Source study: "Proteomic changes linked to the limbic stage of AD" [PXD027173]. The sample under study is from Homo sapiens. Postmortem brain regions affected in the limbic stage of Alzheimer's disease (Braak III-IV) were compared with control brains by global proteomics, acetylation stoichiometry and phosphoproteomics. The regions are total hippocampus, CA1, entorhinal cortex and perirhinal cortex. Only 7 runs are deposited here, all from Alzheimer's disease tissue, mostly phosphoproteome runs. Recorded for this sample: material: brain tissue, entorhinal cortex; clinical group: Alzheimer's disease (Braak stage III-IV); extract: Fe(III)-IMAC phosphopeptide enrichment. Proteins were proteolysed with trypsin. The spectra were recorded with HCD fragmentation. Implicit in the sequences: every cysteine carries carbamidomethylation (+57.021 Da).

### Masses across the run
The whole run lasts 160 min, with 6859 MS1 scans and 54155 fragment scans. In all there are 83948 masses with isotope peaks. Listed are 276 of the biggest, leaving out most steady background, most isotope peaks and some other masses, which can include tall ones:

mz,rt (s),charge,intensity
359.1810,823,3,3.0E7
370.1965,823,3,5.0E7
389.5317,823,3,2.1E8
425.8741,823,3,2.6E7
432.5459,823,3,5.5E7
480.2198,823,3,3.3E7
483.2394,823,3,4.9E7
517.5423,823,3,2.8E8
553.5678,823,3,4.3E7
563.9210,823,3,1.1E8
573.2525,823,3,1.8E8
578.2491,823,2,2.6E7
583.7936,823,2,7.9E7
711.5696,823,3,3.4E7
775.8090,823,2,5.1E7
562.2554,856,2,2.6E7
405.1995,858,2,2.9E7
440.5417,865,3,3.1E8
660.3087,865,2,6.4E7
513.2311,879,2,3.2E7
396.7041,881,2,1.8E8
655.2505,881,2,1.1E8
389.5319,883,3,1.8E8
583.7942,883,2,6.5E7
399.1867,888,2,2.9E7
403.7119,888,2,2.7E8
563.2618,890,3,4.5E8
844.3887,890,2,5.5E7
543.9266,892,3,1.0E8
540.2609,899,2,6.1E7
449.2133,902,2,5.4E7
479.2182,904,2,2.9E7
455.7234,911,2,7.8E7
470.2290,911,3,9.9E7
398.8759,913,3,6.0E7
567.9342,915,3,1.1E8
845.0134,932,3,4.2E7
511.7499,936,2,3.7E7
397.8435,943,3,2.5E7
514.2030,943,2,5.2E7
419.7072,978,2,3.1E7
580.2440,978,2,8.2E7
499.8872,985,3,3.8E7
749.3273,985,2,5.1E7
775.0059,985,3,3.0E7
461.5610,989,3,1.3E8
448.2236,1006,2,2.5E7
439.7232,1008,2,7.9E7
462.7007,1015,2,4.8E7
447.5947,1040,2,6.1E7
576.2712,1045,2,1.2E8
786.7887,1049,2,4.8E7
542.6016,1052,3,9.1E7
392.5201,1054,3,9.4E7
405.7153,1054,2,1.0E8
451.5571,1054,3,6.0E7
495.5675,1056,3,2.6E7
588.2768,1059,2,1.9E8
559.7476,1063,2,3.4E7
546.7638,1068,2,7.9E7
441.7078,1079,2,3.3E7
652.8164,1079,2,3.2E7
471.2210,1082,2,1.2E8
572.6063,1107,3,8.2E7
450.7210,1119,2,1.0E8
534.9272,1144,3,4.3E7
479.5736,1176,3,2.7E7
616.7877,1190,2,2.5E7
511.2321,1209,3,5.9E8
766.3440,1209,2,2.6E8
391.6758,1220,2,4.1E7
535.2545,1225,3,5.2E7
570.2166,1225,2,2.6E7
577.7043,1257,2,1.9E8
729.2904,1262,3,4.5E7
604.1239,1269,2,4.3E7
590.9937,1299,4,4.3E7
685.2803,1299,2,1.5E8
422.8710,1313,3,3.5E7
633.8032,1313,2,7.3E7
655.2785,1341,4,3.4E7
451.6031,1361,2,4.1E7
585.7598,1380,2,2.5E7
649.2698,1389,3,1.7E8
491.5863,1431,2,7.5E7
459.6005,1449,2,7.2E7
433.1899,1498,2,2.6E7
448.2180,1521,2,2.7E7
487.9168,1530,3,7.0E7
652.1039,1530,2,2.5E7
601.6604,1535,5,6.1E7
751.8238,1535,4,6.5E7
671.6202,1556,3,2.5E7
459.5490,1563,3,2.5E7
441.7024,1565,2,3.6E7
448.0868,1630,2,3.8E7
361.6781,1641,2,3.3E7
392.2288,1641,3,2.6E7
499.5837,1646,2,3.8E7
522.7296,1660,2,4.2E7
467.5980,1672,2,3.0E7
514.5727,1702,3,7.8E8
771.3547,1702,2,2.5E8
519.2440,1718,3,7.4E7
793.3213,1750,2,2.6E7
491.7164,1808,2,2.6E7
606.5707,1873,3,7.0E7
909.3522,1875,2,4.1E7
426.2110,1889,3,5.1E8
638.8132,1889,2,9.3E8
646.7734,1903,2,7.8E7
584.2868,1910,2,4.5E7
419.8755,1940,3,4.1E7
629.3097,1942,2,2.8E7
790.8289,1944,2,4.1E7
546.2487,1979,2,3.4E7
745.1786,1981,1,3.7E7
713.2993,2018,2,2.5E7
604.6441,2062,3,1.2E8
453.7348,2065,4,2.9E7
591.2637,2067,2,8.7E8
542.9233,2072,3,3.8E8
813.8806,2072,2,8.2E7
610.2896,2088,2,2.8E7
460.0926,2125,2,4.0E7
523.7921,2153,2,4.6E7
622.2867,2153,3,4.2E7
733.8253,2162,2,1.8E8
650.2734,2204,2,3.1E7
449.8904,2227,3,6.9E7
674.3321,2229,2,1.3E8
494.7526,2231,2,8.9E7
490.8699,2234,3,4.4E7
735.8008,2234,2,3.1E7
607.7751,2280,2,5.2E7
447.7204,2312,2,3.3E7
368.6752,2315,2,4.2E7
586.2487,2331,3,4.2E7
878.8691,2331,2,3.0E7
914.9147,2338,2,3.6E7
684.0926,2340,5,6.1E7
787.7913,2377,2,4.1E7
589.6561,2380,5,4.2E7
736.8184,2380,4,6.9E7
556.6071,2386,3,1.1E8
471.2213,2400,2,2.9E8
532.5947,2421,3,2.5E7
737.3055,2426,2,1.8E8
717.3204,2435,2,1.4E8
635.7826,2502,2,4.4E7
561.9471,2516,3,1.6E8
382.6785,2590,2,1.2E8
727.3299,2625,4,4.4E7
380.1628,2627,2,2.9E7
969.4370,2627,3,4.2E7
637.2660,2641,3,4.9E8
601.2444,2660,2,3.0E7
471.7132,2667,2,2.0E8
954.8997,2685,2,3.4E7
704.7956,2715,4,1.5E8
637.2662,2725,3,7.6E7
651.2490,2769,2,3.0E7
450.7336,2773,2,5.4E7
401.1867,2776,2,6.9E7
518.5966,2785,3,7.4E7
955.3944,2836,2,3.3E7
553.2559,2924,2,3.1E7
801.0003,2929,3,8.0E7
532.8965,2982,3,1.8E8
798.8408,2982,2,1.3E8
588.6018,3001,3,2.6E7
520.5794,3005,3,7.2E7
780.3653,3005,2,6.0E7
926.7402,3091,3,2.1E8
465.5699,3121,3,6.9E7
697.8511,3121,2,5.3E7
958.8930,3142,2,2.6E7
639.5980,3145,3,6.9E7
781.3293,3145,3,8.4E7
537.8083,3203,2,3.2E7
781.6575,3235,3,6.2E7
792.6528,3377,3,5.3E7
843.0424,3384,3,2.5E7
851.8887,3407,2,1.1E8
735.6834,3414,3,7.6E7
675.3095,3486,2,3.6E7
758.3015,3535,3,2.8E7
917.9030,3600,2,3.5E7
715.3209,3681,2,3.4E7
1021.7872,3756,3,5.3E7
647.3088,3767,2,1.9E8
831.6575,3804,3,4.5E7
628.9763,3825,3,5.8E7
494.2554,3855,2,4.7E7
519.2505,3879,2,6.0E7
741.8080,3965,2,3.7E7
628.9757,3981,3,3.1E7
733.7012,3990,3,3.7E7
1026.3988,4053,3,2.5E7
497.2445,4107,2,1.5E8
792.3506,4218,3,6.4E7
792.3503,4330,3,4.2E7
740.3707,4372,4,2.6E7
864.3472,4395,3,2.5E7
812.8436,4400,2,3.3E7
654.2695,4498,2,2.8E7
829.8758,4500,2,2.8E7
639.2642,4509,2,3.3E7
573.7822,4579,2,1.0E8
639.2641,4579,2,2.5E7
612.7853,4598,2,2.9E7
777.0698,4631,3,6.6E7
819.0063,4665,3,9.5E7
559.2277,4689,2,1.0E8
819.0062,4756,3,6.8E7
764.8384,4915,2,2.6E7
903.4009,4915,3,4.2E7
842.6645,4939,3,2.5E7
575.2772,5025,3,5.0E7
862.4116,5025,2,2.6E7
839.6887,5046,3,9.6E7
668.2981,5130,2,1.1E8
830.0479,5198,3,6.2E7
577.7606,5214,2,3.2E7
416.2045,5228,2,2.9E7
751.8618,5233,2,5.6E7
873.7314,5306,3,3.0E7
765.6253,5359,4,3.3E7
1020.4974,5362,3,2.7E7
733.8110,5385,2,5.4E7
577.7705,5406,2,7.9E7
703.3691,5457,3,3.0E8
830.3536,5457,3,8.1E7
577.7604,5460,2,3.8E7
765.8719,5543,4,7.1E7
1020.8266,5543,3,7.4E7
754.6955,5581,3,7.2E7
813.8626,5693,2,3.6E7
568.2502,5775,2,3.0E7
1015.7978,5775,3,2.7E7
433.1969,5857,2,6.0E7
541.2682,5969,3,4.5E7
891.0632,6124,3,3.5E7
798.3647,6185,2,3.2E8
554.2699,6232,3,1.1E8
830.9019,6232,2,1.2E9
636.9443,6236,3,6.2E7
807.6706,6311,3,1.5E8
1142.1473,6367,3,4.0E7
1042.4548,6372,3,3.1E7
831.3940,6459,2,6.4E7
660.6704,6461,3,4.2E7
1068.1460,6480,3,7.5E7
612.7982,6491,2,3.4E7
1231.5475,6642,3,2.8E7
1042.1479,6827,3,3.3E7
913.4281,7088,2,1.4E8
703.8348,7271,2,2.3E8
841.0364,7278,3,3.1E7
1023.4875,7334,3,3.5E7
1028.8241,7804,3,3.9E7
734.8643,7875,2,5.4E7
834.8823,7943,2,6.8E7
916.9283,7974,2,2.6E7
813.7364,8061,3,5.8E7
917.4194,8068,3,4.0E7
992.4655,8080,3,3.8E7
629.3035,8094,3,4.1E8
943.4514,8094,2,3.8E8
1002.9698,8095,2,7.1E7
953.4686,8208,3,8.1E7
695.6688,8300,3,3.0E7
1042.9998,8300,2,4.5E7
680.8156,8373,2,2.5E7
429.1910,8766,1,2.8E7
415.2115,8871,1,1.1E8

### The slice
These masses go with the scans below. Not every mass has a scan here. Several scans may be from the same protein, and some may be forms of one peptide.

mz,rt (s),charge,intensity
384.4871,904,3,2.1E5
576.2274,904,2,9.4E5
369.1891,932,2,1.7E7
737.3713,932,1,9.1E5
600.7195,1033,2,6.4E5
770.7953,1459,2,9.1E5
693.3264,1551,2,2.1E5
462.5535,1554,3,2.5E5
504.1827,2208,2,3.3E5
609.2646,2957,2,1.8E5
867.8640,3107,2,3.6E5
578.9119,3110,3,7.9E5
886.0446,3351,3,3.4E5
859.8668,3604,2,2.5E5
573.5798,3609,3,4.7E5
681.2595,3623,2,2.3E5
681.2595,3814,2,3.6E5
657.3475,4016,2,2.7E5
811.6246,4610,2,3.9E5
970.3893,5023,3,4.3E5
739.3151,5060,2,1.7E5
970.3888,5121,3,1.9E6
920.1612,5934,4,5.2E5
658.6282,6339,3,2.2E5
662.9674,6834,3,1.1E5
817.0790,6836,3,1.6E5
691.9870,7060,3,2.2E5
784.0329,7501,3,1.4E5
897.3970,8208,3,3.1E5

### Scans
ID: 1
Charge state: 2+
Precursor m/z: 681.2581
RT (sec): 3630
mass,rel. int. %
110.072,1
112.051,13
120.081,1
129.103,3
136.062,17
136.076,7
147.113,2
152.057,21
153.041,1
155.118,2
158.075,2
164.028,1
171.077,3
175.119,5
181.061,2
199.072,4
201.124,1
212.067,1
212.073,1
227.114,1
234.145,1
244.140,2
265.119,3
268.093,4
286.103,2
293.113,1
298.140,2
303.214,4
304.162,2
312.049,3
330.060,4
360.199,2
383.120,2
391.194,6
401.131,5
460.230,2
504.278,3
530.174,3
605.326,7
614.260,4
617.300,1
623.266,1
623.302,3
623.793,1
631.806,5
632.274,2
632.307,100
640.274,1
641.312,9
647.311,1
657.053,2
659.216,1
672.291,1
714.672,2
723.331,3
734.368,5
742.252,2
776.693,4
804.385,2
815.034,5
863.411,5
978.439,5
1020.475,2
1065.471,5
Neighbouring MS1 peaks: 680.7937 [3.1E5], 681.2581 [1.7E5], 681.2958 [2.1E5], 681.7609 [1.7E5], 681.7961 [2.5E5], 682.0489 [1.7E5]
Interpretation: (ac)-S(ph)SSDEETLSER
Posterior probability: 60%
Next best: (ac)-SS(ph)SDEETLSER (confidence 40%)
From: Microtubule-actin cross-linking factor 1, isoforms 1/2/3/4/5 (MACF1, Q9UPN3)
Matched peaks for the first candidate:
| m/z | ion |
|---|---|
| 175.119 | y1 |
| 304.162 | y2 |
| 391.194 | y3 |
| 504.278 | y4 |
| 605.326 | y5 |
| 734.368 | y6 |
| 863.411 | y7 |
| 978.439 | y8 |
| 1065.471 | y9 |
| 199.072 | b2-H3PO4 |
| 286.103 | b3-H3PO4 |
| 401.131 | b4-H3PO4 |
| 530.174 | b5-H3PO4 |
| 659.216 | b6-H3PO4 |
| 632.274 | precursor-H3PO4^2 |

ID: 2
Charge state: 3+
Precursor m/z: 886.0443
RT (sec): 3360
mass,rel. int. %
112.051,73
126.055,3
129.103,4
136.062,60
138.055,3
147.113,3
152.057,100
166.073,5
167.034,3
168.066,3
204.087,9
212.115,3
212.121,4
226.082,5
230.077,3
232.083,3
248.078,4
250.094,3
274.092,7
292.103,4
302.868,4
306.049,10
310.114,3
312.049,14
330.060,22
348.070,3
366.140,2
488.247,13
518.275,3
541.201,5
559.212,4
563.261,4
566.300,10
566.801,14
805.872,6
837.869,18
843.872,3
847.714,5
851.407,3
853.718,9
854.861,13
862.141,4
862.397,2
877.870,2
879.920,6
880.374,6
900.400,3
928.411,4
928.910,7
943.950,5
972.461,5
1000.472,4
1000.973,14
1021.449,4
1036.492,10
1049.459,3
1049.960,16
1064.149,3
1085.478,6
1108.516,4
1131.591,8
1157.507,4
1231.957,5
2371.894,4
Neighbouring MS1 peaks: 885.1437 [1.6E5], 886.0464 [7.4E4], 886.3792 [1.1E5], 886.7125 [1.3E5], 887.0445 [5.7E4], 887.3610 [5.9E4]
Interpretation: GGDGGGSAGGGAGGGSGGGAGS(ph)PPQAHLPSER
Posterior probability: 55%
Next best: none of these (confidence 45%)
From: Cadherin-22 (CDH22, Q9UJ99), if the peptide is right
Matched peaks:
| m/z | ion |
|---|---|
| 488.247 | y4 |
| 1131.591 | y10 |
| 566.300 | y10^2 |
| 928.411 | y20^2 |
| 1049.459 | y24^2 |
| 230.077 | b3 |
| 559.212 | b8 |
| 1000.472 | y24-H3PO4^2 |
| 541.201 | b8-H2O |
| 880.374 | precursor-NH3^3 |
| 566.801 | y10^2 iso1 |
| 928.910 | y20^2 iso1 |

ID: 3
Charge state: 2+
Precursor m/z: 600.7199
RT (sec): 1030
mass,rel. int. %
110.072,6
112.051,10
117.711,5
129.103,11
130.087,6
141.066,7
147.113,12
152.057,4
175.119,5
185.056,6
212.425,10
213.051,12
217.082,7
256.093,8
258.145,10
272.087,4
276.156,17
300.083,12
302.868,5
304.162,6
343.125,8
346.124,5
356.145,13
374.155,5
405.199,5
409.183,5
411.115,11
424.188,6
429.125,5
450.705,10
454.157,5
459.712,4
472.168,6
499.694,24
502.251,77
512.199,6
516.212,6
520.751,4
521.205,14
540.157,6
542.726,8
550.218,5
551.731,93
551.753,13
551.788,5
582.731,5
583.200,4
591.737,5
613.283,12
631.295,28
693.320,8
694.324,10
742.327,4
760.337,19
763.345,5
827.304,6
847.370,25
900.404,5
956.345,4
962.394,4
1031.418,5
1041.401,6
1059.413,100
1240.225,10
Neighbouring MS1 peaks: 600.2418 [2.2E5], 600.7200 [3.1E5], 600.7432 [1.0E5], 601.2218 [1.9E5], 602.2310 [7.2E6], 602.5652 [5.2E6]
Interpretation: AS(ph)DSEEPEEK
Posterior probability: 99%
From: Endoplasmic reticulum junction formation protein lunapark (LNPK, Q9C0E8)
Matched peaks:
| m/z | ion |
|---|---|
| 147.113 | y1 |
| 276.156 | y2 |
| 405.199 | y3 |
| 502.251 | y4 |
| 631.295 | y5 |
| 760.337 | y6 |
| 847.370 | y7 |
| 424.188 | y7^2 |
| 962.394 | y8 |
| 129.103 | y1-H2O |
| 130.087 | y1-NH3 |
| 258.145 | y2-H2O |
| 613.283 | y5-H2O |
| 742.327 | y6-H2O |
| 1031.418 | y9-H3PO4 |
| 516.212 | y9-H3PO4^2 |
| 141.066 | b2-H3PO4 |
| 256.093 | b3-H3PO4 |
| 343.125 | b4-H3PO4 |
| 472.168 | b5-H3PO4 |
| 827.304 | b8-H3PO4 |
| 956.345 | b9-H3PO4 |
| 551.731 | precursor-H3PO4^2 |
| 217.082 | int SE |
| 346.124 | int SEE |
| 356.145 | int EEP |

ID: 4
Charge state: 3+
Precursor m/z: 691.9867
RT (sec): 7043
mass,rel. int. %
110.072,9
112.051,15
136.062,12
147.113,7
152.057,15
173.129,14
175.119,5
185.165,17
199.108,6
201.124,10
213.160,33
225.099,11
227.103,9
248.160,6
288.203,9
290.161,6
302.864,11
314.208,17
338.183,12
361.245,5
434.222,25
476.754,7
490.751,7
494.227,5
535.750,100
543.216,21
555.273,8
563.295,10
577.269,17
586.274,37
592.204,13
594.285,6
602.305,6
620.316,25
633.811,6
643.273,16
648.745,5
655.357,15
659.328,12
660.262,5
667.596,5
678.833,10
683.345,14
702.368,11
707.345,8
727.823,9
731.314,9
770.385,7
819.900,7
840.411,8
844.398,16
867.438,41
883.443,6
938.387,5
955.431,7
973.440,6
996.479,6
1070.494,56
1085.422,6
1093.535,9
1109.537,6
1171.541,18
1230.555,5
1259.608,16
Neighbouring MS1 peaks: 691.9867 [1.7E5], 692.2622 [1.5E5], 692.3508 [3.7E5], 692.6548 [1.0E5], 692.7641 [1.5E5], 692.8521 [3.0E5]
Interpretation: HSLPQGPPS(ph)PEPDFSVFR
Posterior probability: 99%
From: Cadherin-22 (CDH22, Q9UJ99)
Matched peaks:
| m/z | ion |
|---|---|
| 175.119 | y1 |
| 655.357 | y5 |
| 770.385 | y6 |
| 867.438 | y7 |
| 434.222 | y7^2 |
| 996.479 | y8 |
| 1093.535 | y9 |
| 727.823 | y12^2 |
| 225.099 | b2 |
| 338.183 | b3 |
| 563.295 | b5 |
| 620.316 | b6 |
| 1259.608 | y11-H3PO4 |
| 678.833 | y12-H3PO4^2 |
| 707.345 | y13-H3PO4^2 |
| 819.900 | y15-H3PO4^2 |
| 602.305 | b6-H2O |
| 883.443 | b9-H3PO4 |
| 490.751 | b10-H3PO4^2 |
| 1109.537 | b11-H3PO4 |
| 555.273 | b11-H3PO4^2 |
| 659.328 | precursor-H3PO4^3 |
| 110.072 | immonium H |

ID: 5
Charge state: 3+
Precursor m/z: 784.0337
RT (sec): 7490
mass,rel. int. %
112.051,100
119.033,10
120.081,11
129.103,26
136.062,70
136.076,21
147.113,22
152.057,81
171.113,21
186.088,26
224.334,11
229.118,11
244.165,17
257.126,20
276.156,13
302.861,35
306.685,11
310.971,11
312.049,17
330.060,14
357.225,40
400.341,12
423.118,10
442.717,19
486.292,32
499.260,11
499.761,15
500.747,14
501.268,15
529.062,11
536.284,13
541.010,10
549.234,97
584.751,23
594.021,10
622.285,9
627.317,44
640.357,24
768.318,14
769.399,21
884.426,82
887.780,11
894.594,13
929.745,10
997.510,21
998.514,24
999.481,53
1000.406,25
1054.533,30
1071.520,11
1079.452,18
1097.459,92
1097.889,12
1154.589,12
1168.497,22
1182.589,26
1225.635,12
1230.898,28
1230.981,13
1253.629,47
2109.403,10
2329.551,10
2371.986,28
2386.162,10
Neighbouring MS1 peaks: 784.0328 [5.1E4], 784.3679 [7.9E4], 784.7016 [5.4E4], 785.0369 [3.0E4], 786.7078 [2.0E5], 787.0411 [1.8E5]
Interpretation: RLSPWEDLGQAPTMDS(ph)PLEK
Posterior probability: 99%
From: Phospholipid phosphatase-related protein type 2 (PLPPR2, Q96GM1)
Matched peaks:
| m/z | ion |
|---|---|
| 147.113 | y1 |
| 276.156 | y2 |
| 486.292 | y4 |
| 768.318 | y6 |
| 1000.406 | y8 |
| 1097.459 | y9 |
| 549.234 | y9^2 |
| 1168.497 | y10 |
| 584.751 | y10^2 |
| 357.225 | b3 |
| 640.357 | b5 |
| 769.399 | b6 |
| 884.426 | b7 |
| 442.717 | b7^2 |
| 997.510 | b8 |
| 499.260 | b8^2 |
| 1054.533 | b9 |
| 1182.589 | b10 |
| 1253.629 | b11 |
| 627.317 | b11^2 |
| 129.103 | y1-H2O |
| 999.481 | y9-H3PO4 |
| 1079.452 | y9-H2O |
| 1154.589 | a10 |
| 1225.635 | a11 |
| 171.113 | int LG |
| 186.088 | int GQ |
| 229.118 | int DL |
| 257.126 | int GQA |
| 998.514 | b8 iso1 |

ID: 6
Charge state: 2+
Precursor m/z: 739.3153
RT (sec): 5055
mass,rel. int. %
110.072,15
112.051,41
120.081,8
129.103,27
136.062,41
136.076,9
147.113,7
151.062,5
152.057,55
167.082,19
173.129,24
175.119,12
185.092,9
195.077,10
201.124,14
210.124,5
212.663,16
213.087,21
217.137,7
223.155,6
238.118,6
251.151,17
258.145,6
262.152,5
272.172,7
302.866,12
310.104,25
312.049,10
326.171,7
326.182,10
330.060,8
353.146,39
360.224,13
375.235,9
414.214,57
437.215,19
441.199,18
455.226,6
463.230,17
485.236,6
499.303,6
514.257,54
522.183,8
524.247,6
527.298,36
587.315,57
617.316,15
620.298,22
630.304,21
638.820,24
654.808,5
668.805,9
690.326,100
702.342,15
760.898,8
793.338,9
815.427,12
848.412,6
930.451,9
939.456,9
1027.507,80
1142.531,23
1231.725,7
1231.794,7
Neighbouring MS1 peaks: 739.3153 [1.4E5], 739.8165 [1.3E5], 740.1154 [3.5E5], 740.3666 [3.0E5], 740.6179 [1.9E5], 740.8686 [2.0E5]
Interpretation: AS(ph)PDPDLDPDLSR
Posterior probability: 99%
From: 2-(3-amino-3-carboxypropyl)histidine synthase subunit 2 (DPH2, Q9BQC3)
Matched peaks:
| m/z | ion |
|---|---|
| 175.119 | y1 |
| 262.152 | y2 |
| 375.235 | y3 |
| 587.315 | y5 |
| 702.342 | y6 |
| 815.427 | y7 |
| 930.451 | y8 |
| 1027.507 | y9 |
| 514.257 | y9^2 |
| 1142.531 | y10 |
| 620.298 | y11^2 |
| 654.808 | y12-H3PO4^2 |
| 238.118 | b3-H3PO4 |
| 353.146 | b4-H3PO4 |
| 793.338 | b8-H3PO4 |
| 690.326 | precursor-H3PO4^2 |
| 326.171 | int PDL |
| 441.199 | int DPDL |

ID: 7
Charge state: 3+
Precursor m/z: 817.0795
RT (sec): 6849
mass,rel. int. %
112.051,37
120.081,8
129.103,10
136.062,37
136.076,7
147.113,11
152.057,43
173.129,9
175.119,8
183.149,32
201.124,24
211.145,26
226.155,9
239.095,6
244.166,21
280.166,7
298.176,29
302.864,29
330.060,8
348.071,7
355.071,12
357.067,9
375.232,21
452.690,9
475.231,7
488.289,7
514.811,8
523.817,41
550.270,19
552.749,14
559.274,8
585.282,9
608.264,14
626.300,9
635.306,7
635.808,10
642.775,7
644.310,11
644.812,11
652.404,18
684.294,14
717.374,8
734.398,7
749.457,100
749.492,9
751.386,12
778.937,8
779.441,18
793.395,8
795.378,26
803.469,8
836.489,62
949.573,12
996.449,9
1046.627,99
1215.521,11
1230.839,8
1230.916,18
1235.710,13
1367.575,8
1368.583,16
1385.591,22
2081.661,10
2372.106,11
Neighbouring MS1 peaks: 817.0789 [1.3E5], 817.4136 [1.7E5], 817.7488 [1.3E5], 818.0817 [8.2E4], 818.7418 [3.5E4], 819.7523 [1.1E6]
Interpretation: LSPFHGSS(ph)PPQSTPLSPPPLTPK
Posterior probability: 70%
Next best: LSPFHGS(ph)SPPQSTPLSPPPLTPK (confidence 30%)
From: Dedicator of cytokinesis protein 5 (DOCK5, Q9H7D0)
Matched peaks for the first candidate:
| m/z | ion |
|---|---|
| 147.113 | y1 |
| 244.166 | y2 |
| 652.404 | y6 |
| 749.457 | y7 |
| 375.232 | y7^2 |
| 836.489 | y8 |
| 949.573 | y9 |
| 1046.627 | y10 |
| 523.817 | y10^2 |
| 778.937 | y15^2 |
| 201.124 | b2 |
| 298.176 | b3 |
| 1215.521 | b11 |
| 608.264 | b11^2 |
| 129.103 | y1-H2O |
| 226.155 | y2-H2O |
| 514.811 | y10-H2O^2 |
| 280.166 | b3-H2O |
| 795.378 | b8-H3PO4 |
| 559.274 | b11-H3PO4^2 |
| 642.775 | b12-H2O^2 |
| 1385.591 | b13-H2O |
| 173.129 | a2 |
| 183.149 | int PL-CO |
| 211.145 | int PL |
| 120.081 | immonium F |

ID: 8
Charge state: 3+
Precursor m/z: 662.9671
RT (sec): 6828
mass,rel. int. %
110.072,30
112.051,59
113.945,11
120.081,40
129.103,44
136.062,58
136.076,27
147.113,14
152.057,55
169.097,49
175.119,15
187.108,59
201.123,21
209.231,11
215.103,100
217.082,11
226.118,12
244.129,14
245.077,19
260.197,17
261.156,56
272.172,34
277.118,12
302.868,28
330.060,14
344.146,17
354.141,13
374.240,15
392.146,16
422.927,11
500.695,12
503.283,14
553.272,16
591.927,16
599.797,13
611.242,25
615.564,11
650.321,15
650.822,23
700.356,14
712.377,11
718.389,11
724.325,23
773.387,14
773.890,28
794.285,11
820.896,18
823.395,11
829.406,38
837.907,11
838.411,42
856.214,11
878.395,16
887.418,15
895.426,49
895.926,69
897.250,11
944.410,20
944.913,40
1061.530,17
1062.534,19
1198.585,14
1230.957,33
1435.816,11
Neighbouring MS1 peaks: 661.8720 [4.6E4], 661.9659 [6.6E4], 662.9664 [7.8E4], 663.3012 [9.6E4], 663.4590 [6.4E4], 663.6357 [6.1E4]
Interpretation: VDEFVTHNLS(ph)FDEINK
Posterior probability: 99%
From: Alcohol dehydrogenase class-3 (ADH5, P11766)
Matched peaks:
| m/z | ion |
|---|---|
| 147.113 | y1 |
| 261.156 | y2 |
| 374.240 | y3 |
| 503.283 | y4 |
| 944.410 | y15^2 |
| 215.103 | b2 |
| 344.146 | b3 |
| 129.103 | y1-H2O |
| 244.129 | y2-NH3 |
| 1061.530 | y9-H3PO4 |
| 1198.585 | y10-H3PO4 |
| 599.797 | y10-H3PO4^2 |
| 650.321 | y11-H3PO4^2 |
| 773.387 | y13-H3PO4^2 |
| 837.907 | y14-H3PO4^2 |
| 895.426 | y15-H3PO4^2 |
| 187.108 | a2 |
| 392.146 | int DEF |
| 110.072 | immonium H |
| 120.081 | immonium F |
| 650.822 | y11-H3PO4^2 iso1 |
| 895.926 | y15-H3PO4^2 iso1 |
| 944.913 | y15^2 iso1 |
| 1062.534 | y9-H3PO4 iso1 |

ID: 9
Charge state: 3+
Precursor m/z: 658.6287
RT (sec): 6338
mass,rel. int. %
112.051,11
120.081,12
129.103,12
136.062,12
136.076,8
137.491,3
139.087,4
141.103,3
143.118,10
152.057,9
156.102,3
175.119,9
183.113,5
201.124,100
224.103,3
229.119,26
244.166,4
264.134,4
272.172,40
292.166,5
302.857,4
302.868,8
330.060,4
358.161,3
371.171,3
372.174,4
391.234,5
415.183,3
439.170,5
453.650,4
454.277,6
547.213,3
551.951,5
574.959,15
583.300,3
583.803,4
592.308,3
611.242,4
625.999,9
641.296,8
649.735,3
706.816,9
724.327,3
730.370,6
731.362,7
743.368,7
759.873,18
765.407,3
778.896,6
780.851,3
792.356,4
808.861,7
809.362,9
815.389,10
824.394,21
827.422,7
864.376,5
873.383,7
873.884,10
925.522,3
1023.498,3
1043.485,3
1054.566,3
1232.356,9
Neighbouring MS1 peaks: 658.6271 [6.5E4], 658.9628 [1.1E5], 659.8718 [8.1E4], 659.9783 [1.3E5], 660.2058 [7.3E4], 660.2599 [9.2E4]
Interpretation: DIEGFMEENQTKLS(ph)PR
Posterior probability: 99%
From: Microtubule-actin cross-linking factor 1, isoforms 1/2/3/4/5 (MACF1, Q9UPN3)
Matched peaks:
| m/z | ion |
|---|---|
| 175.119 | y1 |
| 272.172 | y2 |
| 439.170 | y3 |
| 1023.498 | y8 |
| 641.296 | y10^2 |
| 706.816 | y11^2 |
| 808.861 | y13^2 |
| 873.383 | y14^2 |
| 229.119 | b2 |
| 358.161 | b3 |
| 415.183 | b4 |
| 454.277 | y4-H3PO4 |
| 925.522 | y8-H3PO4 |
| 1054.566 | y9-H3PO4 |
| 592.308 | y10-H3PO4^2 |
| 731.362 | y12-H3PO4^2 |
| 759.873 | y13-H3PO4^2 |
| 824.394 | y14-H3PO4^2 |
| 864.376 | y14-H2O^2 |
| 201.124 | a2 |
| 120.081 | immonium F |
| 809.362 | y13^2 iso1 |
| 873.884 | y14^2 iso1 |

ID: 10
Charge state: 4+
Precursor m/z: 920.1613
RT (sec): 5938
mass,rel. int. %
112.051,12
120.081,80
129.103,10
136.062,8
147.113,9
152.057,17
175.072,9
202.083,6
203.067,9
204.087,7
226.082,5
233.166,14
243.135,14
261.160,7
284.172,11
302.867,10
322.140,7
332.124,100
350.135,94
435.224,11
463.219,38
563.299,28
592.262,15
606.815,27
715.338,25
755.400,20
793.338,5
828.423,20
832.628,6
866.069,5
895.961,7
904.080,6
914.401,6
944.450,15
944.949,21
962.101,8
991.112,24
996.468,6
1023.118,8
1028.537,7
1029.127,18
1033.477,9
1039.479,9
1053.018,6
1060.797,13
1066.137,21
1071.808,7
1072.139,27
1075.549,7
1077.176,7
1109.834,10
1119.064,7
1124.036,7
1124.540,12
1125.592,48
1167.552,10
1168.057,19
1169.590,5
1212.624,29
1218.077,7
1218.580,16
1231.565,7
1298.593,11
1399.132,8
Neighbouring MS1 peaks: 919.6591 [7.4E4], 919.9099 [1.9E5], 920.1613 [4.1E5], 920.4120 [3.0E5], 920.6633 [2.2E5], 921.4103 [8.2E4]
Interpretation: DSFIENSSSNCTSGSSKPNS(ph)PSISPSILSNTEHK picked at isotope +2
Posterior probability: 60%
Next best: DSFIENSSSNCTSGSSKPN(deam)S(ph)PSISPSILSNTEHK picked at isotope +1 (confidence 30%)
From: Ataxin-2 (ATXN2, Q99700)
Matched peaks for the first candidate:
| m/z | ion |
|---|---|
| 147.113 | y1 |
| 284.172 | y2 |
| 715.338 | y6 |
| 828.423 | y7 |
| 1028.537 | y9 |
| 1125.592 | y10 |
| 563.299 | y10^2 |
| 1212.624 | y11 |
| 606.815 | y11^2 |
| 755.400 | y14^2 |
| 944.450 | y17^2 |
| 1124.036 | y21^2 |
| 1167.552 | y22^2 |
| 1218.077 | y23^2 |
| 1071.808 | y30^3 |
| 203.067 | b2 |
| 350.135 | b3 |
| 463.219 | b4 |
| 592.262 | b5 |
| 793.338 | b7 |
| 129.103 | y1-H2O |
| 332.124 | b3-H2O |
| 175.072 | a2 |
| 322.140 | a3 |
| 435.224 | a4 |
| 202.083 | int NS |
| 233.166 | int FI-CO |
| 243.135 | int IE |
| 261.160 | int FI |
| 120.081 | immonium F |
| 944.949 | y17^2 iso1 |
| 1072.139 | y30^3 iso1 |
| 1124.540 | y21^2 iso1 |
| 1168.057 | y22^2 iso1 |
| 1218.580 | y23^2 iso1 |

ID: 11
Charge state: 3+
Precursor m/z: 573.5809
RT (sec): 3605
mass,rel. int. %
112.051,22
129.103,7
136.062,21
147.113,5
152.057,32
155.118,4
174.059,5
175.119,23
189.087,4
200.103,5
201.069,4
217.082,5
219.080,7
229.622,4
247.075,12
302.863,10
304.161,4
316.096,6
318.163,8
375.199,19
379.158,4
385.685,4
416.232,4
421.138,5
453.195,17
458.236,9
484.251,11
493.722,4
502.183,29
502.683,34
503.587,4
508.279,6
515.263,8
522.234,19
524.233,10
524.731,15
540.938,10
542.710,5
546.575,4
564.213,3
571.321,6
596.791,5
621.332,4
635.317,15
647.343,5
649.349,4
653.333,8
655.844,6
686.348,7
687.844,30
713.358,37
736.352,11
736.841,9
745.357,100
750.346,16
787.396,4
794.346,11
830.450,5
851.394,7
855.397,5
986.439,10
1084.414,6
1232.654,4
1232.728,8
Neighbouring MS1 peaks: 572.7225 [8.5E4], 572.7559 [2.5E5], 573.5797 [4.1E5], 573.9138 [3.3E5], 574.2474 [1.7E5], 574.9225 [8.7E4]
Interpretation: MDS(ph)LRGQTDLM(ox)AER
Posterior probability: 99%
From: Synaptic vesicle glycoprotein 2B (SV2B, Q7L1I2)
Matched peaks:
| m/z | ion |
|---|---|
| 175.119 | y1 |
| 304.161 | y2 |
| 375.199 | y3 |
| 522.234 | y4 |
| 635.317 | y5 |
| 318.163 | y5^2 |
| 750.346 | y6 |
| 851.394 | y7 |
| 596.791 | y10^2 |
| 653.333 | y11^2 |
| 794.346 | y13^2 |
| 247.075 | b2 |
| 1084.414 | b9 |
| 542.710 | b9^2 |
| 458.236 | y4-CH4SO |
| 571.321 | y5-CH4SO |
| 686.348 | y6-CH4SO |
| 787.396 | y7-CH4SO |
| 621.332 | y11-CH4SO^2 |
| 687.844 | y12-H3PO4^2 |
| 745.357 | y13-H3PO4^2 |
| 316.096 | b3-H3PO4 |
| 385.685 | b7-H3PO4^2 |
| 986.439 | b9-H3PO4 |
| 493.722 | b9-H3PO4^2 |
| 219.080 | a2 |
| 189.087 | int TD-CO |
| 217.082 | int TD |

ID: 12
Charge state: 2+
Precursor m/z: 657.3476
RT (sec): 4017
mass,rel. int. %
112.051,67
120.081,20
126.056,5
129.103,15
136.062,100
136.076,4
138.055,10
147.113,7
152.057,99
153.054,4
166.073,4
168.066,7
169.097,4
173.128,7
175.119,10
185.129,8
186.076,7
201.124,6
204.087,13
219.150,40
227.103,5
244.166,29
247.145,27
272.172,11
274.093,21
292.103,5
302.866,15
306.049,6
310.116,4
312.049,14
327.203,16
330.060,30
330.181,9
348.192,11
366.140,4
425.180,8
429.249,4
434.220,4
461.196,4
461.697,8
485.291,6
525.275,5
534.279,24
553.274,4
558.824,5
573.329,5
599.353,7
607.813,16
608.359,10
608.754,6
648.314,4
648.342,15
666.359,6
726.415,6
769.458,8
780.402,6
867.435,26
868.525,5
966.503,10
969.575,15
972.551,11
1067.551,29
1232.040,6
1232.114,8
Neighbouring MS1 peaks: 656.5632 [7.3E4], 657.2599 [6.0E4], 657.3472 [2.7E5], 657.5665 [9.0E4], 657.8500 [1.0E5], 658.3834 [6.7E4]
Interpretation: VFTVSNIKT(ph)PK
Posterior probability: 99%
From: Synaptic vesicle glycoprotein 2B (SV2B, Q7L1I2)
Matched peaks:
| m/z | ion |
|---|---|
| 147.113 | y1 |
| 244.166 | y2 |
| 425.180 | y3 |
| 553.274 | y4 |
| 666.359 | y5 |
| 780.402 | y6 |
| 867.435 | y7 |
| 434.220 | y7^2 |
| 966.503 | y8 |
| 1067.551 | y9 |
| 534.279 | y9^2 |
| 607.813 | y10^2 |
| 247.145 | b2 |
| 348.192 | b3 |
| 648.342 | b6 |
| 129.103 | y1-H2O |
| 327.203 | y3-H3PO4 |
| 769.458 | y7-H3PO4 |
| 868.525 | y8-H3PO4 |
| 969.575 | y9-H3PO4 |
| 485.291 | y9-H3PO4^2 |
| 525.275 | y9-H2O^2 |
| 558.824 | y10-H3PO4^2 |
| 330.181 | b3-H2O |
| 429.249 | b4-H2O |
| 972.551 | b9-H3PO4 |
| 219.150 | a2 |
| 608.359 | precursor-H3PO4^2 |
| 173.128 | int TV-CO |
| 201.124 | int TV |
| 310.116 | int KT(ph) |
| 120.081 | immonium F |

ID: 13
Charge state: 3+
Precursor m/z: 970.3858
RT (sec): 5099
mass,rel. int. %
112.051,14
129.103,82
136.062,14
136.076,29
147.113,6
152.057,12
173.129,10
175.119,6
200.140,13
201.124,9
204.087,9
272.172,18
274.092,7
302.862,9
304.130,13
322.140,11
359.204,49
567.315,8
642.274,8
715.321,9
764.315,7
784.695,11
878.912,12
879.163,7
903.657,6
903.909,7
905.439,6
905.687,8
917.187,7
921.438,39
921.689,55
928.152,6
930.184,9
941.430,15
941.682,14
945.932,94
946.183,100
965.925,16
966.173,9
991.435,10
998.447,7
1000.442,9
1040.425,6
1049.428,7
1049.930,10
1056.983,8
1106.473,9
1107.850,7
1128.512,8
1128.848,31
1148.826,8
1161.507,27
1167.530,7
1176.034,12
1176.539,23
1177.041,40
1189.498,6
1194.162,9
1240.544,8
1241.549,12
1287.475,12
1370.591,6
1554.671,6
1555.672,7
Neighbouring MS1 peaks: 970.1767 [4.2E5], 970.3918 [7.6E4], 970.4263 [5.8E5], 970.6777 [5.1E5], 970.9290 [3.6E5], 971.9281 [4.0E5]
Interpretation: SISQSSTDSYSSAASYT(ph)DSSDDEVSPR
Posterior probability: 20%
Next best: SIS(ph)QSSTDSYSSAASYTDSSDDEVSPR (confidence 15%); SISQS(ph)STDSYSSAASYTDSSDDEVSPR (confidence 15%); SISQSS(ph)TDSYSSAASYTDSSDDEVSPR (confidence 10%); none of these (confidence 40%)
From: S-adenosylhomocysteine hydrolase-like protein 1 (AHCYL1, O43865), if the peptide is right
Matched peaks for the first candidate:
| m/z | ion |
|---|---|
| 175.119 | y1 |
| 272.172 | y2 |
| 359.204 | y3 |
| 991.435 | y9 |
| 1287.475 | y11 |
| 201.124 | b2 |
| 1189.498 | y11-H3PO4 |
| 173.129 | a2 |
| 136.076 | immonium Y |

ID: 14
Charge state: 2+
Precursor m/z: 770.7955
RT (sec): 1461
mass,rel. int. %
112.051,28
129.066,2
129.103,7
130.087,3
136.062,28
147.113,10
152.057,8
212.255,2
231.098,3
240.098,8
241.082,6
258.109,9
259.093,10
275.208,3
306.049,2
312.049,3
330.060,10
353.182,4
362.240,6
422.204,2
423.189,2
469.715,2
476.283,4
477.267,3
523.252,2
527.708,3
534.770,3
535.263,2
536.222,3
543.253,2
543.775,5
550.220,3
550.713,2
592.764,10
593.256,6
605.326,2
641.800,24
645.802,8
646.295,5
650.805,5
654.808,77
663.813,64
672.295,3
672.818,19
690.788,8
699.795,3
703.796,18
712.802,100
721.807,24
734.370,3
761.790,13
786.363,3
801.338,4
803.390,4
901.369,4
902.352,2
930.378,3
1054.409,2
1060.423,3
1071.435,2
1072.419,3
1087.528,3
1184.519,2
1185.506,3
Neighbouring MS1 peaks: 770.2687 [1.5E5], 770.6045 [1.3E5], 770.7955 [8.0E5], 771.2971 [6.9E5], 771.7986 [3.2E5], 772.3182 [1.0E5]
Interpretation: KNEGQDAT(ph)M(ox)YCK
Posterior probability: 55%
Next best: none of these (confidence 45%)
From: Neuroplastin (NPTN, Q9Y639), if the peptide is right
Matched peaks:
| m/z | ion |
|---|---|
| 147.113 | y1 |
| 672.295 | b6 |
| 129.103 | y1-H2O |
| 130.087 | y1-NH3 |
| 1071.435 | y9-H3PO4 |
| 536.222 | y9-H3PO4^2 |
| 721.807 | precursor-H3PO4^2 |
| 761.790 | precursor-H2O^2 |

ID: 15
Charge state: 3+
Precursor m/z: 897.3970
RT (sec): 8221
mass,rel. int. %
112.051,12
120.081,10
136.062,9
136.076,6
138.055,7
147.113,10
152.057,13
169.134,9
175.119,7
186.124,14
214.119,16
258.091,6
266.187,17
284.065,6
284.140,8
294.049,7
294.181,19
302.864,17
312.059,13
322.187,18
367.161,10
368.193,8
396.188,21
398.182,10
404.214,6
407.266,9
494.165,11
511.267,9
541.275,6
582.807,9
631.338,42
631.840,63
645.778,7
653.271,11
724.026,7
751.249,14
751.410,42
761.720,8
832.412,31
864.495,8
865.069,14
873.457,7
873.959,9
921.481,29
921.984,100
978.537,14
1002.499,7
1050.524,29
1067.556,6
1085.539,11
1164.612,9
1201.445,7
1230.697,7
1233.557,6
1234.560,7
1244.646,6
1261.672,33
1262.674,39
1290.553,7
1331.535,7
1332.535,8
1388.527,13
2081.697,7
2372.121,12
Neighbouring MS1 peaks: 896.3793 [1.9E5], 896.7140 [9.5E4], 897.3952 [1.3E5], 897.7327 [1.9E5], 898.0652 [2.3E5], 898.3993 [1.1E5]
Interpretation: S(ph)GSLS(ph)PCPPGDTLPWNLPLHEQK
Posterior probability: 75%
Next best: SGS(ph)LS(ph)PCPPGDTLPWNLPLHEQK (confidence 20%)
From: Microtubule-actin cross-linking factor 1, isoforms 1/2/3/4/5 (MACF1, Q9UPN3)
Matched peaks for the first candidate:
| m/z | ion |
|---|---|
| 147.113 | y1 |
| 404.214 | y3 |
| 541.275 | y4 |
| 751.410 | y6 |
| 864.495 | y7 |
| 978.537 | y8 |
| 1164.612 | y9 |
| 582.807 | y9^2 |
| 1261.672 | y10 |
| 631.338 | y10^2 |
| 921.481 | y16^2 |
| 312.059 | b3 |
| 1244.646 | y10-NH3 |
| 294.049 | b3-H2O |
| 494.165 | b5-H3PO4 |
| 751.249 | b7-H3PO4 |
| 1331.535 | b13-H3PO4 |
| 284.065 | a3 |
| 367.161 | int PPGD |
| 398.182 | int PWN |
| 511.267 | int LPWN |
| 631.840 | y10^2 iso1 |
| 1262.674 | y10 iso1 |
| 1332.535 | b13-H3PO4 iso1 |

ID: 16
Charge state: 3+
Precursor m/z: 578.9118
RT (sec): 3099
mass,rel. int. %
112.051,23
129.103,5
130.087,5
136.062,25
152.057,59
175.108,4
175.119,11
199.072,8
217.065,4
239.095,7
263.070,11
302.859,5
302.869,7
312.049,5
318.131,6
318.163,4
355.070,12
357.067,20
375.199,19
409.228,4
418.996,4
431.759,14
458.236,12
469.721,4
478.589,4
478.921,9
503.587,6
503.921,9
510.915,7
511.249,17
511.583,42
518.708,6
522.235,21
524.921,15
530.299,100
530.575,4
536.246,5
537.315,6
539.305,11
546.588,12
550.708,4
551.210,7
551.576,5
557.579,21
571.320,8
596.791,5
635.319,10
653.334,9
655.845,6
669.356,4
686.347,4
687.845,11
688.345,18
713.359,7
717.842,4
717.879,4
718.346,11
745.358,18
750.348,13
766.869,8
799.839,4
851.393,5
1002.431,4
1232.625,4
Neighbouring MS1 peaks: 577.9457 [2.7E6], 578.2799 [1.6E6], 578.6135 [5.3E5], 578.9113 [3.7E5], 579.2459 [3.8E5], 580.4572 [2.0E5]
Compared with scan 11, the neutral mass is about 15.99 Da heavier. Shared peaks include that scan's y3, y4, y5, y5^2, y6, y7, y10^2 and y11^2. Shifted by that mass, divided by the ion's charge: scan 11's b2 to 263.070, b9^2 to 550.708.
Interpretation: M(ox)DS(ph)LRGQTDLM(ox)AER
Posterior probability: 99%
From: Synaptic vesicle glycoprotein 2B (SV2B, Q7L1I2)
Matched peaks:
| m/z | ion |
|---|---|
| 175.119 | y1 |
| 375.199 | y3 |
| 522.235 | y4 |
| 635.319 | y5 |
| 318.163 | y5^2 |
| 750.348 | y6 |
| 851.393 | y7 |
| 596.791 | y10^2 |
| 653.334 | y11^2 |
| 263.070 | b2 |
| 550.708 | b9^2 |
| 458.236 | y4-CH4SO |
| 571.320 | y5-CH4SO |
| 686.347 | y6-CH4SO |
| 687.845 | y12-H3PO4^2 |
| 745.358 | y13-H3PO4^2 |
| 199.072 | b2-CH4SO |
| 1002.431 | b9-H3PO4 |
| 557.579 | precursor-CH4SO^3 |
| 688.345 | y12-H3PO4^2 iso1 |

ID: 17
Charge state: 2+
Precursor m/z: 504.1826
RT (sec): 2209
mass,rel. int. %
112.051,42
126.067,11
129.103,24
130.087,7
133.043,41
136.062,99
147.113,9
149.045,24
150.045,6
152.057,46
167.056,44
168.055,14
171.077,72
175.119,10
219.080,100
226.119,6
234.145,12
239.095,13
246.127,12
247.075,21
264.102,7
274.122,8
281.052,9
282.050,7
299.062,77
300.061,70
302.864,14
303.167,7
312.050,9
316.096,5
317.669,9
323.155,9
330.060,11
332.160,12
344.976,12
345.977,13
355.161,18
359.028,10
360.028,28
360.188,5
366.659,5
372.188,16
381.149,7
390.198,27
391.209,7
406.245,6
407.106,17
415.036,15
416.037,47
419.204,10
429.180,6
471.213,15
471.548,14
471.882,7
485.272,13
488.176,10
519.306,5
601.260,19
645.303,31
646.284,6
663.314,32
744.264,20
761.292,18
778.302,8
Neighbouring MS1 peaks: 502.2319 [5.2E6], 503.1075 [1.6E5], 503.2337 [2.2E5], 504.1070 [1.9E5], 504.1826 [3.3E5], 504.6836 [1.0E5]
Interpretation: DMCLSS(ph)SK
Posterior probability: 70%
Next best: DMCLS(ph)SSK (confidence 20%); DMCLSSS(ph)K (confidence 5%)
From: Synaptic vesicle glycoprotein 2B (SV2B, Q7L1I2)
Matched peaks for the first candidate:
| m/z | ion |
|---|---|
| 147.113 | y1 |
| 234.145 | y2 |
| 488.176 | y4 |
| 601.260 | y5 |
| 761.292 | y6 |
| 381.149 | y6^2 |
| 247.075 | b2 |
| 407.106 | b3 |
| 129.103 | y1-H2O |
| 130.087 | y1-NH3 |
| 303.167 | y3-H3PO4 |
| 390.198 | y4-H3PO4 |
| 663.314 | y6-H3PO4 |
| 744.264 | y6-NH3 |
| 332.160 | y6-H3PO4^2 |
| 219.080 | a2 |
| 133.043 | immonium C(cam) |

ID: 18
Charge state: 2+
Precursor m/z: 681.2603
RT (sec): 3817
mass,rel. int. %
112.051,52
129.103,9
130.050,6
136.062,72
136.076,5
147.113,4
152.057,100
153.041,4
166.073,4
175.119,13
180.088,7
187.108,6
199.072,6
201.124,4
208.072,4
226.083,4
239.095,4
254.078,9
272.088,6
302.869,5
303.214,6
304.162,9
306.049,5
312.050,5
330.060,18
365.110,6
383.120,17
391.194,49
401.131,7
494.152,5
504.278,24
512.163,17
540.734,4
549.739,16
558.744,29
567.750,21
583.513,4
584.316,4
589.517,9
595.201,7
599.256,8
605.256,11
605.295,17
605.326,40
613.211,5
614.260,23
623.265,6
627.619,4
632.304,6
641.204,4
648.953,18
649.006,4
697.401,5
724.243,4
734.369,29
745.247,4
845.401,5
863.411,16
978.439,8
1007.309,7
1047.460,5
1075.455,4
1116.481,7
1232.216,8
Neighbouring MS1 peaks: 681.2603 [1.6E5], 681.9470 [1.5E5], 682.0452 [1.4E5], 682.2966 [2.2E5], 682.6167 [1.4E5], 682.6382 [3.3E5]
Interpretation: (ac)-SSS(ph)DEETLSER
Posterior probability: 70%
Next best: (ac)-SS(ph)SDEETLSER (confidence 25%)
From: Microtubule-actin cross-linking factor 1, isoforms 1/2/3/4/5 (MACF1, Q9UPN3)
Matched peaks for the first candidate:
| m/z | ion |
|---|---|
| 175.119 | y1 |
| 304.162 | y2 |
| 391.194 | y3 |
| 504.278 | y4 |
| 605.326 | y5 |
| 734.369 | y6 |
| 863.411 | y7 |
| 978.439 | y8 |
| 130.050 | b1 |
| 845.401 | y7-H2O |
| 1047.460 | y9-H3PO4 |
| 567.750 | y10-H3PO4^2 |
| 199.072 | b2-H2O |
| 401.131 | b4-H3PO4 |

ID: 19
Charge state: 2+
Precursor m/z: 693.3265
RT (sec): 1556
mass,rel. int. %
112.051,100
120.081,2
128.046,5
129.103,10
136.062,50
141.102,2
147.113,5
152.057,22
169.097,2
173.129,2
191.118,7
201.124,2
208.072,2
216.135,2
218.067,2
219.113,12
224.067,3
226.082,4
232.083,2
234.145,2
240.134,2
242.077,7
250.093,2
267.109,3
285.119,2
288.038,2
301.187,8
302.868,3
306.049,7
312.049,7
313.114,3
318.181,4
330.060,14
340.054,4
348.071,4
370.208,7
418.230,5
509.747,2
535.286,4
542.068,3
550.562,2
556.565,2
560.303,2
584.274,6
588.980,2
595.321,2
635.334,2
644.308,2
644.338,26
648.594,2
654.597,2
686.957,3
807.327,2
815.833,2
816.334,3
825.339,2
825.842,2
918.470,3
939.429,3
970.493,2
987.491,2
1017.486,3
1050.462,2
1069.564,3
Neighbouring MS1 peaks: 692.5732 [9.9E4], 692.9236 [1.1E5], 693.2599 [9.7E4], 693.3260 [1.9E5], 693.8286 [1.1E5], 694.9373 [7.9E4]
Interpretation: AFVESQQKS(ph)PGK
Posterior probability: 98%
From: Microtubule-actin cross-linking factor 1, isoforms 1/2/3/4/5 (MACF1, Q9UPN3)
Matched peaks:
| m/z | ion |
|---|---|
| 147.113 | y1 |
| 301.187 | y3 |
| 939.429 | y8 |
| 584.274 | y10^2 |
| 219.113 | b2 |
| 318.181 | b3 |
| 918.470 | b8 |
| 129.103 | y1-H2O |
| 370.208 | y4-H3PO4 |
| 970.493 | y9-H3PO4 |
| 1050.462 | y9-H2O |
| 1069.564 | y10-H3PO4 |
| 535.286 | y10-H3PO4^2 |
| 644.308 | b6-H2O |
| 987.491 | b9-H3PO4 |
| 191.118 | a2 |
| 644.338 | precursor-H3PO4^2 |
| 120.081 | immonium F |

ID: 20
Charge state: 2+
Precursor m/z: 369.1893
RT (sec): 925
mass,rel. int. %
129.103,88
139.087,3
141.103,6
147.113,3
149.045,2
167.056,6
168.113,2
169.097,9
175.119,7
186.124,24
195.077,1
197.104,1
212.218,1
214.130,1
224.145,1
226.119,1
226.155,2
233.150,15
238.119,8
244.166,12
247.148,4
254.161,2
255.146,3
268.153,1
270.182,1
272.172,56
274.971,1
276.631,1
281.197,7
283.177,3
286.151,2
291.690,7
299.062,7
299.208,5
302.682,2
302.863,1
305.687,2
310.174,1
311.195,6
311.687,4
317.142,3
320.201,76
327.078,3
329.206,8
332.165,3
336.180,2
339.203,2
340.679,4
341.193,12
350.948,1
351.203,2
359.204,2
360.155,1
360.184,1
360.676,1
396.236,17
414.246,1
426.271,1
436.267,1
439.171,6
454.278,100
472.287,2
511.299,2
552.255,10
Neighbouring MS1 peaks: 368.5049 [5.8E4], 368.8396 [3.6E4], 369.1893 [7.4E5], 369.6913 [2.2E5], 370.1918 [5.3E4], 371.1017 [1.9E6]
Interpretation: SHGPSPR
Posterior probability: 90%
From: Pikachurin (EGFLAM, Q63HQ2) (or a close relative)
Matched peaks:
| m/z | ion |
|---|---|
| 175.119 | y1 |
| 272.172 | y2 |
| 359.204 | y3 |
| 254.161 | y2-H2O |
| 255.146 | y2-NH3 |
| 341.193 | y3-H2O |
| 197.104 | a2 |
| 360.184 | precursor-H2O^2 |
| 360.676 | precursor-NH3^2 |

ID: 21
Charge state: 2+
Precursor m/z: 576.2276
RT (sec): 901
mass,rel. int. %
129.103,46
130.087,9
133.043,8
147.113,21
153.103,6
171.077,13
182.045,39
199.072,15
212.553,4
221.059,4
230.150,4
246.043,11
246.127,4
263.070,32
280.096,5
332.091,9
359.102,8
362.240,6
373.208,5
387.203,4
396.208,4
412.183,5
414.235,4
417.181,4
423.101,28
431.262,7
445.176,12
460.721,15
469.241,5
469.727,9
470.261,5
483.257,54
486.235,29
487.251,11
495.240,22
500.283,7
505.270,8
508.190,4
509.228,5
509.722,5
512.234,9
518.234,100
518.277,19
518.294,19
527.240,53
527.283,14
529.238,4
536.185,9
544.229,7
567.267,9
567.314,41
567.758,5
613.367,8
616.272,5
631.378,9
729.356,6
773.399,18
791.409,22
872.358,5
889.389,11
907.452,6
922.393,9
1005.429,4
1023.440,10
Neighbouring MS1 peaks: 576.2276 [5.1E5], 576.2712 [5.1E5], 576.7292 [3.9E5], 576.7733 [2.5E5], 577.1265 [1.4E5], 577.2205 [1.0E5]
Interpretation: DM(ox)CLSS(ph)SKK
Posterior probability: 95%
From: Synaptic vesicle glycoprotein 2B (SV2B, Q7L1I2)
Matched peaks:
| m/z | ion |
|---|---|
| 147.113 | y1 |
| 362.240 | y3 |
| 529.238 | y4 |
| 616.272 | y5 |
| 729.356 | y6 |
| 889.389 | y7 |
| 263.070 | b2 |
| 423.101 | b3 |
| 536.185 | b4 |
| 129.103 | y1-H2O |
| 130.087 | y1-NH3 |
| 431.262 | y4-H3PO4 |
| 518.294 | y5-H3PO4 |
| 631.378 | y6-H3PO4 |
| 791.409 | y7-H3PO4 |
| 872.358 | y7-NH3 |
| 396.208 | y7-H3PO4^2 |
| 469.727 | y8-H3PO4^2 |
| 199.072 | b2-CH4SO |
| 359.102 | b3-CH4SO |
| 508.190 | a4 |
| 527.240 | precursor-H3PO4^2 |
| 544.229 | precursor-CH4SO^2 |
| 133.043 | immonium C(cam) |

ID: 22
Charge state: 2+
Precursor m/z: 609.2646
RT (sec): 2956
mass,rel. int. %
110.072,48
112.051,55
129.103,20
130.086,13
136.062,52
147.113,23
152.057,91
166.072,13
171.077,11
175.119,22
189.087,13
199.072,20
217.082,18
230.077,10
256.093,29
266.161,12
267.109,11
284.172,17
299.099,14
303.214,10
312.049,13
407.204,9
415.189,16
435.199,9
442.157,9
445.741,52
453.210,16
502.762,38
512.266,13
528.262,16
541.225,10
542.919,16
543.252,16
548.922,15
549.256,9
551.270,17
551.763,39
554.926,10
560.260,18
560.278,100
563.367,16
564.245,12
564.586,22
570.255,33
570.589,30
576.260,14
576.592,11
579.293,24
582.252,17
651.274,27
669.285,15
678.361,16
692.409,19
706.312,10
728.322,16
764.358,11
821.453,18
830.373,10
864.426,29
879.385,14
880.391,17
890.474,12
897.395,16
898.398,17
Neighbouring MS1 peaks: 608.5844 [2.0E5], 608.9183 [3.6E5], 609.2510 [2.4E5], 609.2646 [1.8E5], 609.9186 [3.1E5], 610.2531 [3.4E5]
Interpretation: DNS(ph)EEFLKR
Posterior probability: 99%
From: Ataxin-2 (ATXN2, Q99700)
Matched peaks:
| m/z | ion |
|---|---|
| 175.119 | y1 |
| 303.214 | y2 |
| 563.367 | y4 |
| 692.409 | y5 |
| 821.453 | y6 |
| 230.077 | b2 |
| 890.474 | y7-H3PO4 |
| 445.741 | y7-H3PO4^2 |
| 502.762 | y8-H3PO4^2 |
| 299.099 | b3-H3PO4 |
| 560.278 | precursor-H3PO4^2 |

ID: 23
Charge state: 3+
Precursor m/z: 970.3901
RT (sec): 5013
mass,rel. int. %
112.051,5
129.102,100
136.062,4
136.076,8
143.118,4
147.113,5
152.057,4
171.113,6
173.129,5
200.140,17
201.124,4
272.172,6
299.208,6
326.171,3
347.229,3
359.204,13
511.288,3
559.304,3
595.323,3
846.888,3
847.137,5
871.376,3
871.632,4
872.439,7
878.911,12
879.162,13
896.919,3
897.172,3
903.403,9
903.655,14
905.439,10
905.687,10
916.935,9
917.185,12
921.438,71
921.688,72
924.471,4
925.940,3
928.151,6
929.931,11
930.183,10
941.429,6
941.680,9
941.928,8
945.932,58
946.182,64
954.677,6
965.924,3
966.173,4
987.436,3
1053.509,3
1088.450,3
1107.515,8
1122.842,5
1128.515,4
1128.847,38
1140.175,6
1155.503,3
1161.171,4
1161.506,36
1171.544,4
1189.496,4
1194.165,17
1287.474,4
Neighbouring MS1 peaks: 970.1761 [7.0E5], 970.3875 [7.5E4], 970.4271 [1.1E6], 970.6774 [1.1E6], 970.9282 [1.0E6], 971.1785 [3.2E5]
Interpretation: SISQSSTDSYSSAASYTDSS(ph)DDEVSPR
Posterior probability: 25%
Next best: SISQSSTDSYSSAASYTDS(ph)SDDEVSPR (confidence 25%); SISQSSTDSYSSAASYT(ph)DSSDDEVSPR (confidence 5%); none of these (confidence 45%)
From: S-adenosylhomocysteine hydrolase-like protein 1 (AHCYL1, O43865), if the peptide is right
Matched peaks for the first candidate:
| m/z | ion |
|---|---|
| 272.172 | y2 |
| 359.204 | y3 |
| 1287.474 | y11 |
| 201.124 | b2 |
| 1088.450 | y10-H3PO4 |
| 1189.496 | y11-H3PO4 |
| 173.129 | a2 |
| 136.076 | immonium Y |

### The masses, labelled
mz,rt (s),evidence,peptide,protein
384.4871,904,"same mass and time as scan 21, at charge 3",DM(ox)CLSS(ph)SKK,SV2B
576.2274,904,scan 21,DM(ox)CLSS(ph)SKK,SV2B
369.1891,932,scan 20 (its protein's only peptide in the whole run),SHGPSPR,EGFLAM (or a close relative) (rests on one peptide)
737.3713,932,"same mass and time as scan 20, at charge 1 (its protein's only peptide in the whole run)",SHGPSPR,EGFLAM (or a close relative) (rests on one peptide)
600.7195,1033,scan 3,AS(ph)DSEEPEEK,LNPK
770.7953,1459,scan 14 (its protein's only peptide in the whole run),KNEGQDAT(ph)M(ox)YCK (uncertain),"NPTN, if the peptide is right (rests on one peptide)"
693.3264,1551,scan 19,AFVESQQKS(ph)PGK,MACF1
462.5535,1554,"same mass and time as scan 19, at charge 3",AFVESQQKS(ph)PGK,MACF1
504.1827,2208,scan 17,DMCLSS(ph)SK (site uncertain),SV2B
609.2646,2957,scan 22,DNS(ph)EEFLKR,ATXN2
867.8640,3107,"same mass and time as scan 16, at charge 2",M(ox)DS(ph)LRGQTDLM(ox)AER,SV2B
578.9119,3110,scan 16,M(ox)DS(ph)LRGQTDLM(ox)AER,SV2B
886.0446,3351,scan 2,GGDGGGSAGGGAGGGSGGGAGS(ph)PPQAHLPSER (uncertain),"CDH22, if the peptide is right"
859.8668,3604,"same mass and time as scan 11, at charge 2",MDS(ph)LRGQTDLM(ox)AER,SV2B
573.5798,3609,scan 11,MDS(ph)LRGQTDLM(ox)AER,SV2B
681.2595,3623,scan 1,(ac)-S(ph)SSDEETLSER (site uncertain),MACF1
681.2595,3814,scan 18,(ac)-SSS(ph)DEETLSER (site uncertain),MACF1
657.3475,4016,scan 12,VFTVSNIKT(ph)PK,SV2B
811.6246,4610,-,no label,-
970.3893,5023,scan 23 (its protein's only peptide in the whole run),SISQSSTDSYSSAASYTDSS(ph)DDEVSPR (only a guess),"AHCYL1, if the peptide is right (rests on one peptide)"
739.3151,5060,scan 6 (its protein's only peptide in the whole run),AS(ph)PDPDLDPDLSR,DPH2 (rests on one peptide)
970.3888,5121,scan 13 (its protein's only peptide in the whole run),SISQSSTDSYSSAASYT(ph)DSSDDEVSPR (only a guess),"AHCYL1, if the peptide is right (rests on one peptide)"
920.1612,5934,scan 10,DSFIENSSSNCTSGSSKPNS(ph)PSISPSILSNTEHK picked at isotope +2 (uncertain),ATXN2
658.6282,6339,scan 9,DIEGFMEENQTKLS(ph)PR,MACF1
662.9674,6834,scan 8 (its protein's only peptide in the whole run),VDEFVTHNLS(ph)FDEINK,ADH5 (rests on one peptide)
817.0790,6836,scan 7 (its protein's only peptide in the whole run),LSPFHGSS(ph)PPQSTPLSPPPLTPK (site uncertain),DOCK5 (rests on one peptide)
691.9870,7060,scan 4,HSLPQGPPS(ph)PEPDFSVFR,CDH22
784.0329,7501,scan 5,RLSPWEDLGQAPTMDS(ph)PLEK,PLPPR2
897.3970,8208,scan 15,S(ph)GSLS(ph)PCPPGDTLPWNLPLHEQK (site uncertain),MACF1

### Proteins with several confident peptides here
- Scans 1, 9, 15, 18 and 19: 4 peptides of Microtubule-actin cross-linking factor 1, isoforms 1/2/3/4/5 (MACF1, Q9UPN3). These scans cover residues 2-12, 31-53, 1359-1370 and 3679-3694 of its 7388 residues.
- Scans 10 and 22: 2 peptides of Ataxin-2 (ATXN2, Q99700). These scans cover residues 429-437 and 842-875 of its 1313 residues.
- Scans 11, 12, 16, 17 and 21: 4 peptides of Synaptic vesicle glycoprotein 2B (SV2B, Q7L1I2). These scans cover residues 71-84, 139-147 and 334-344 of its 683 residues.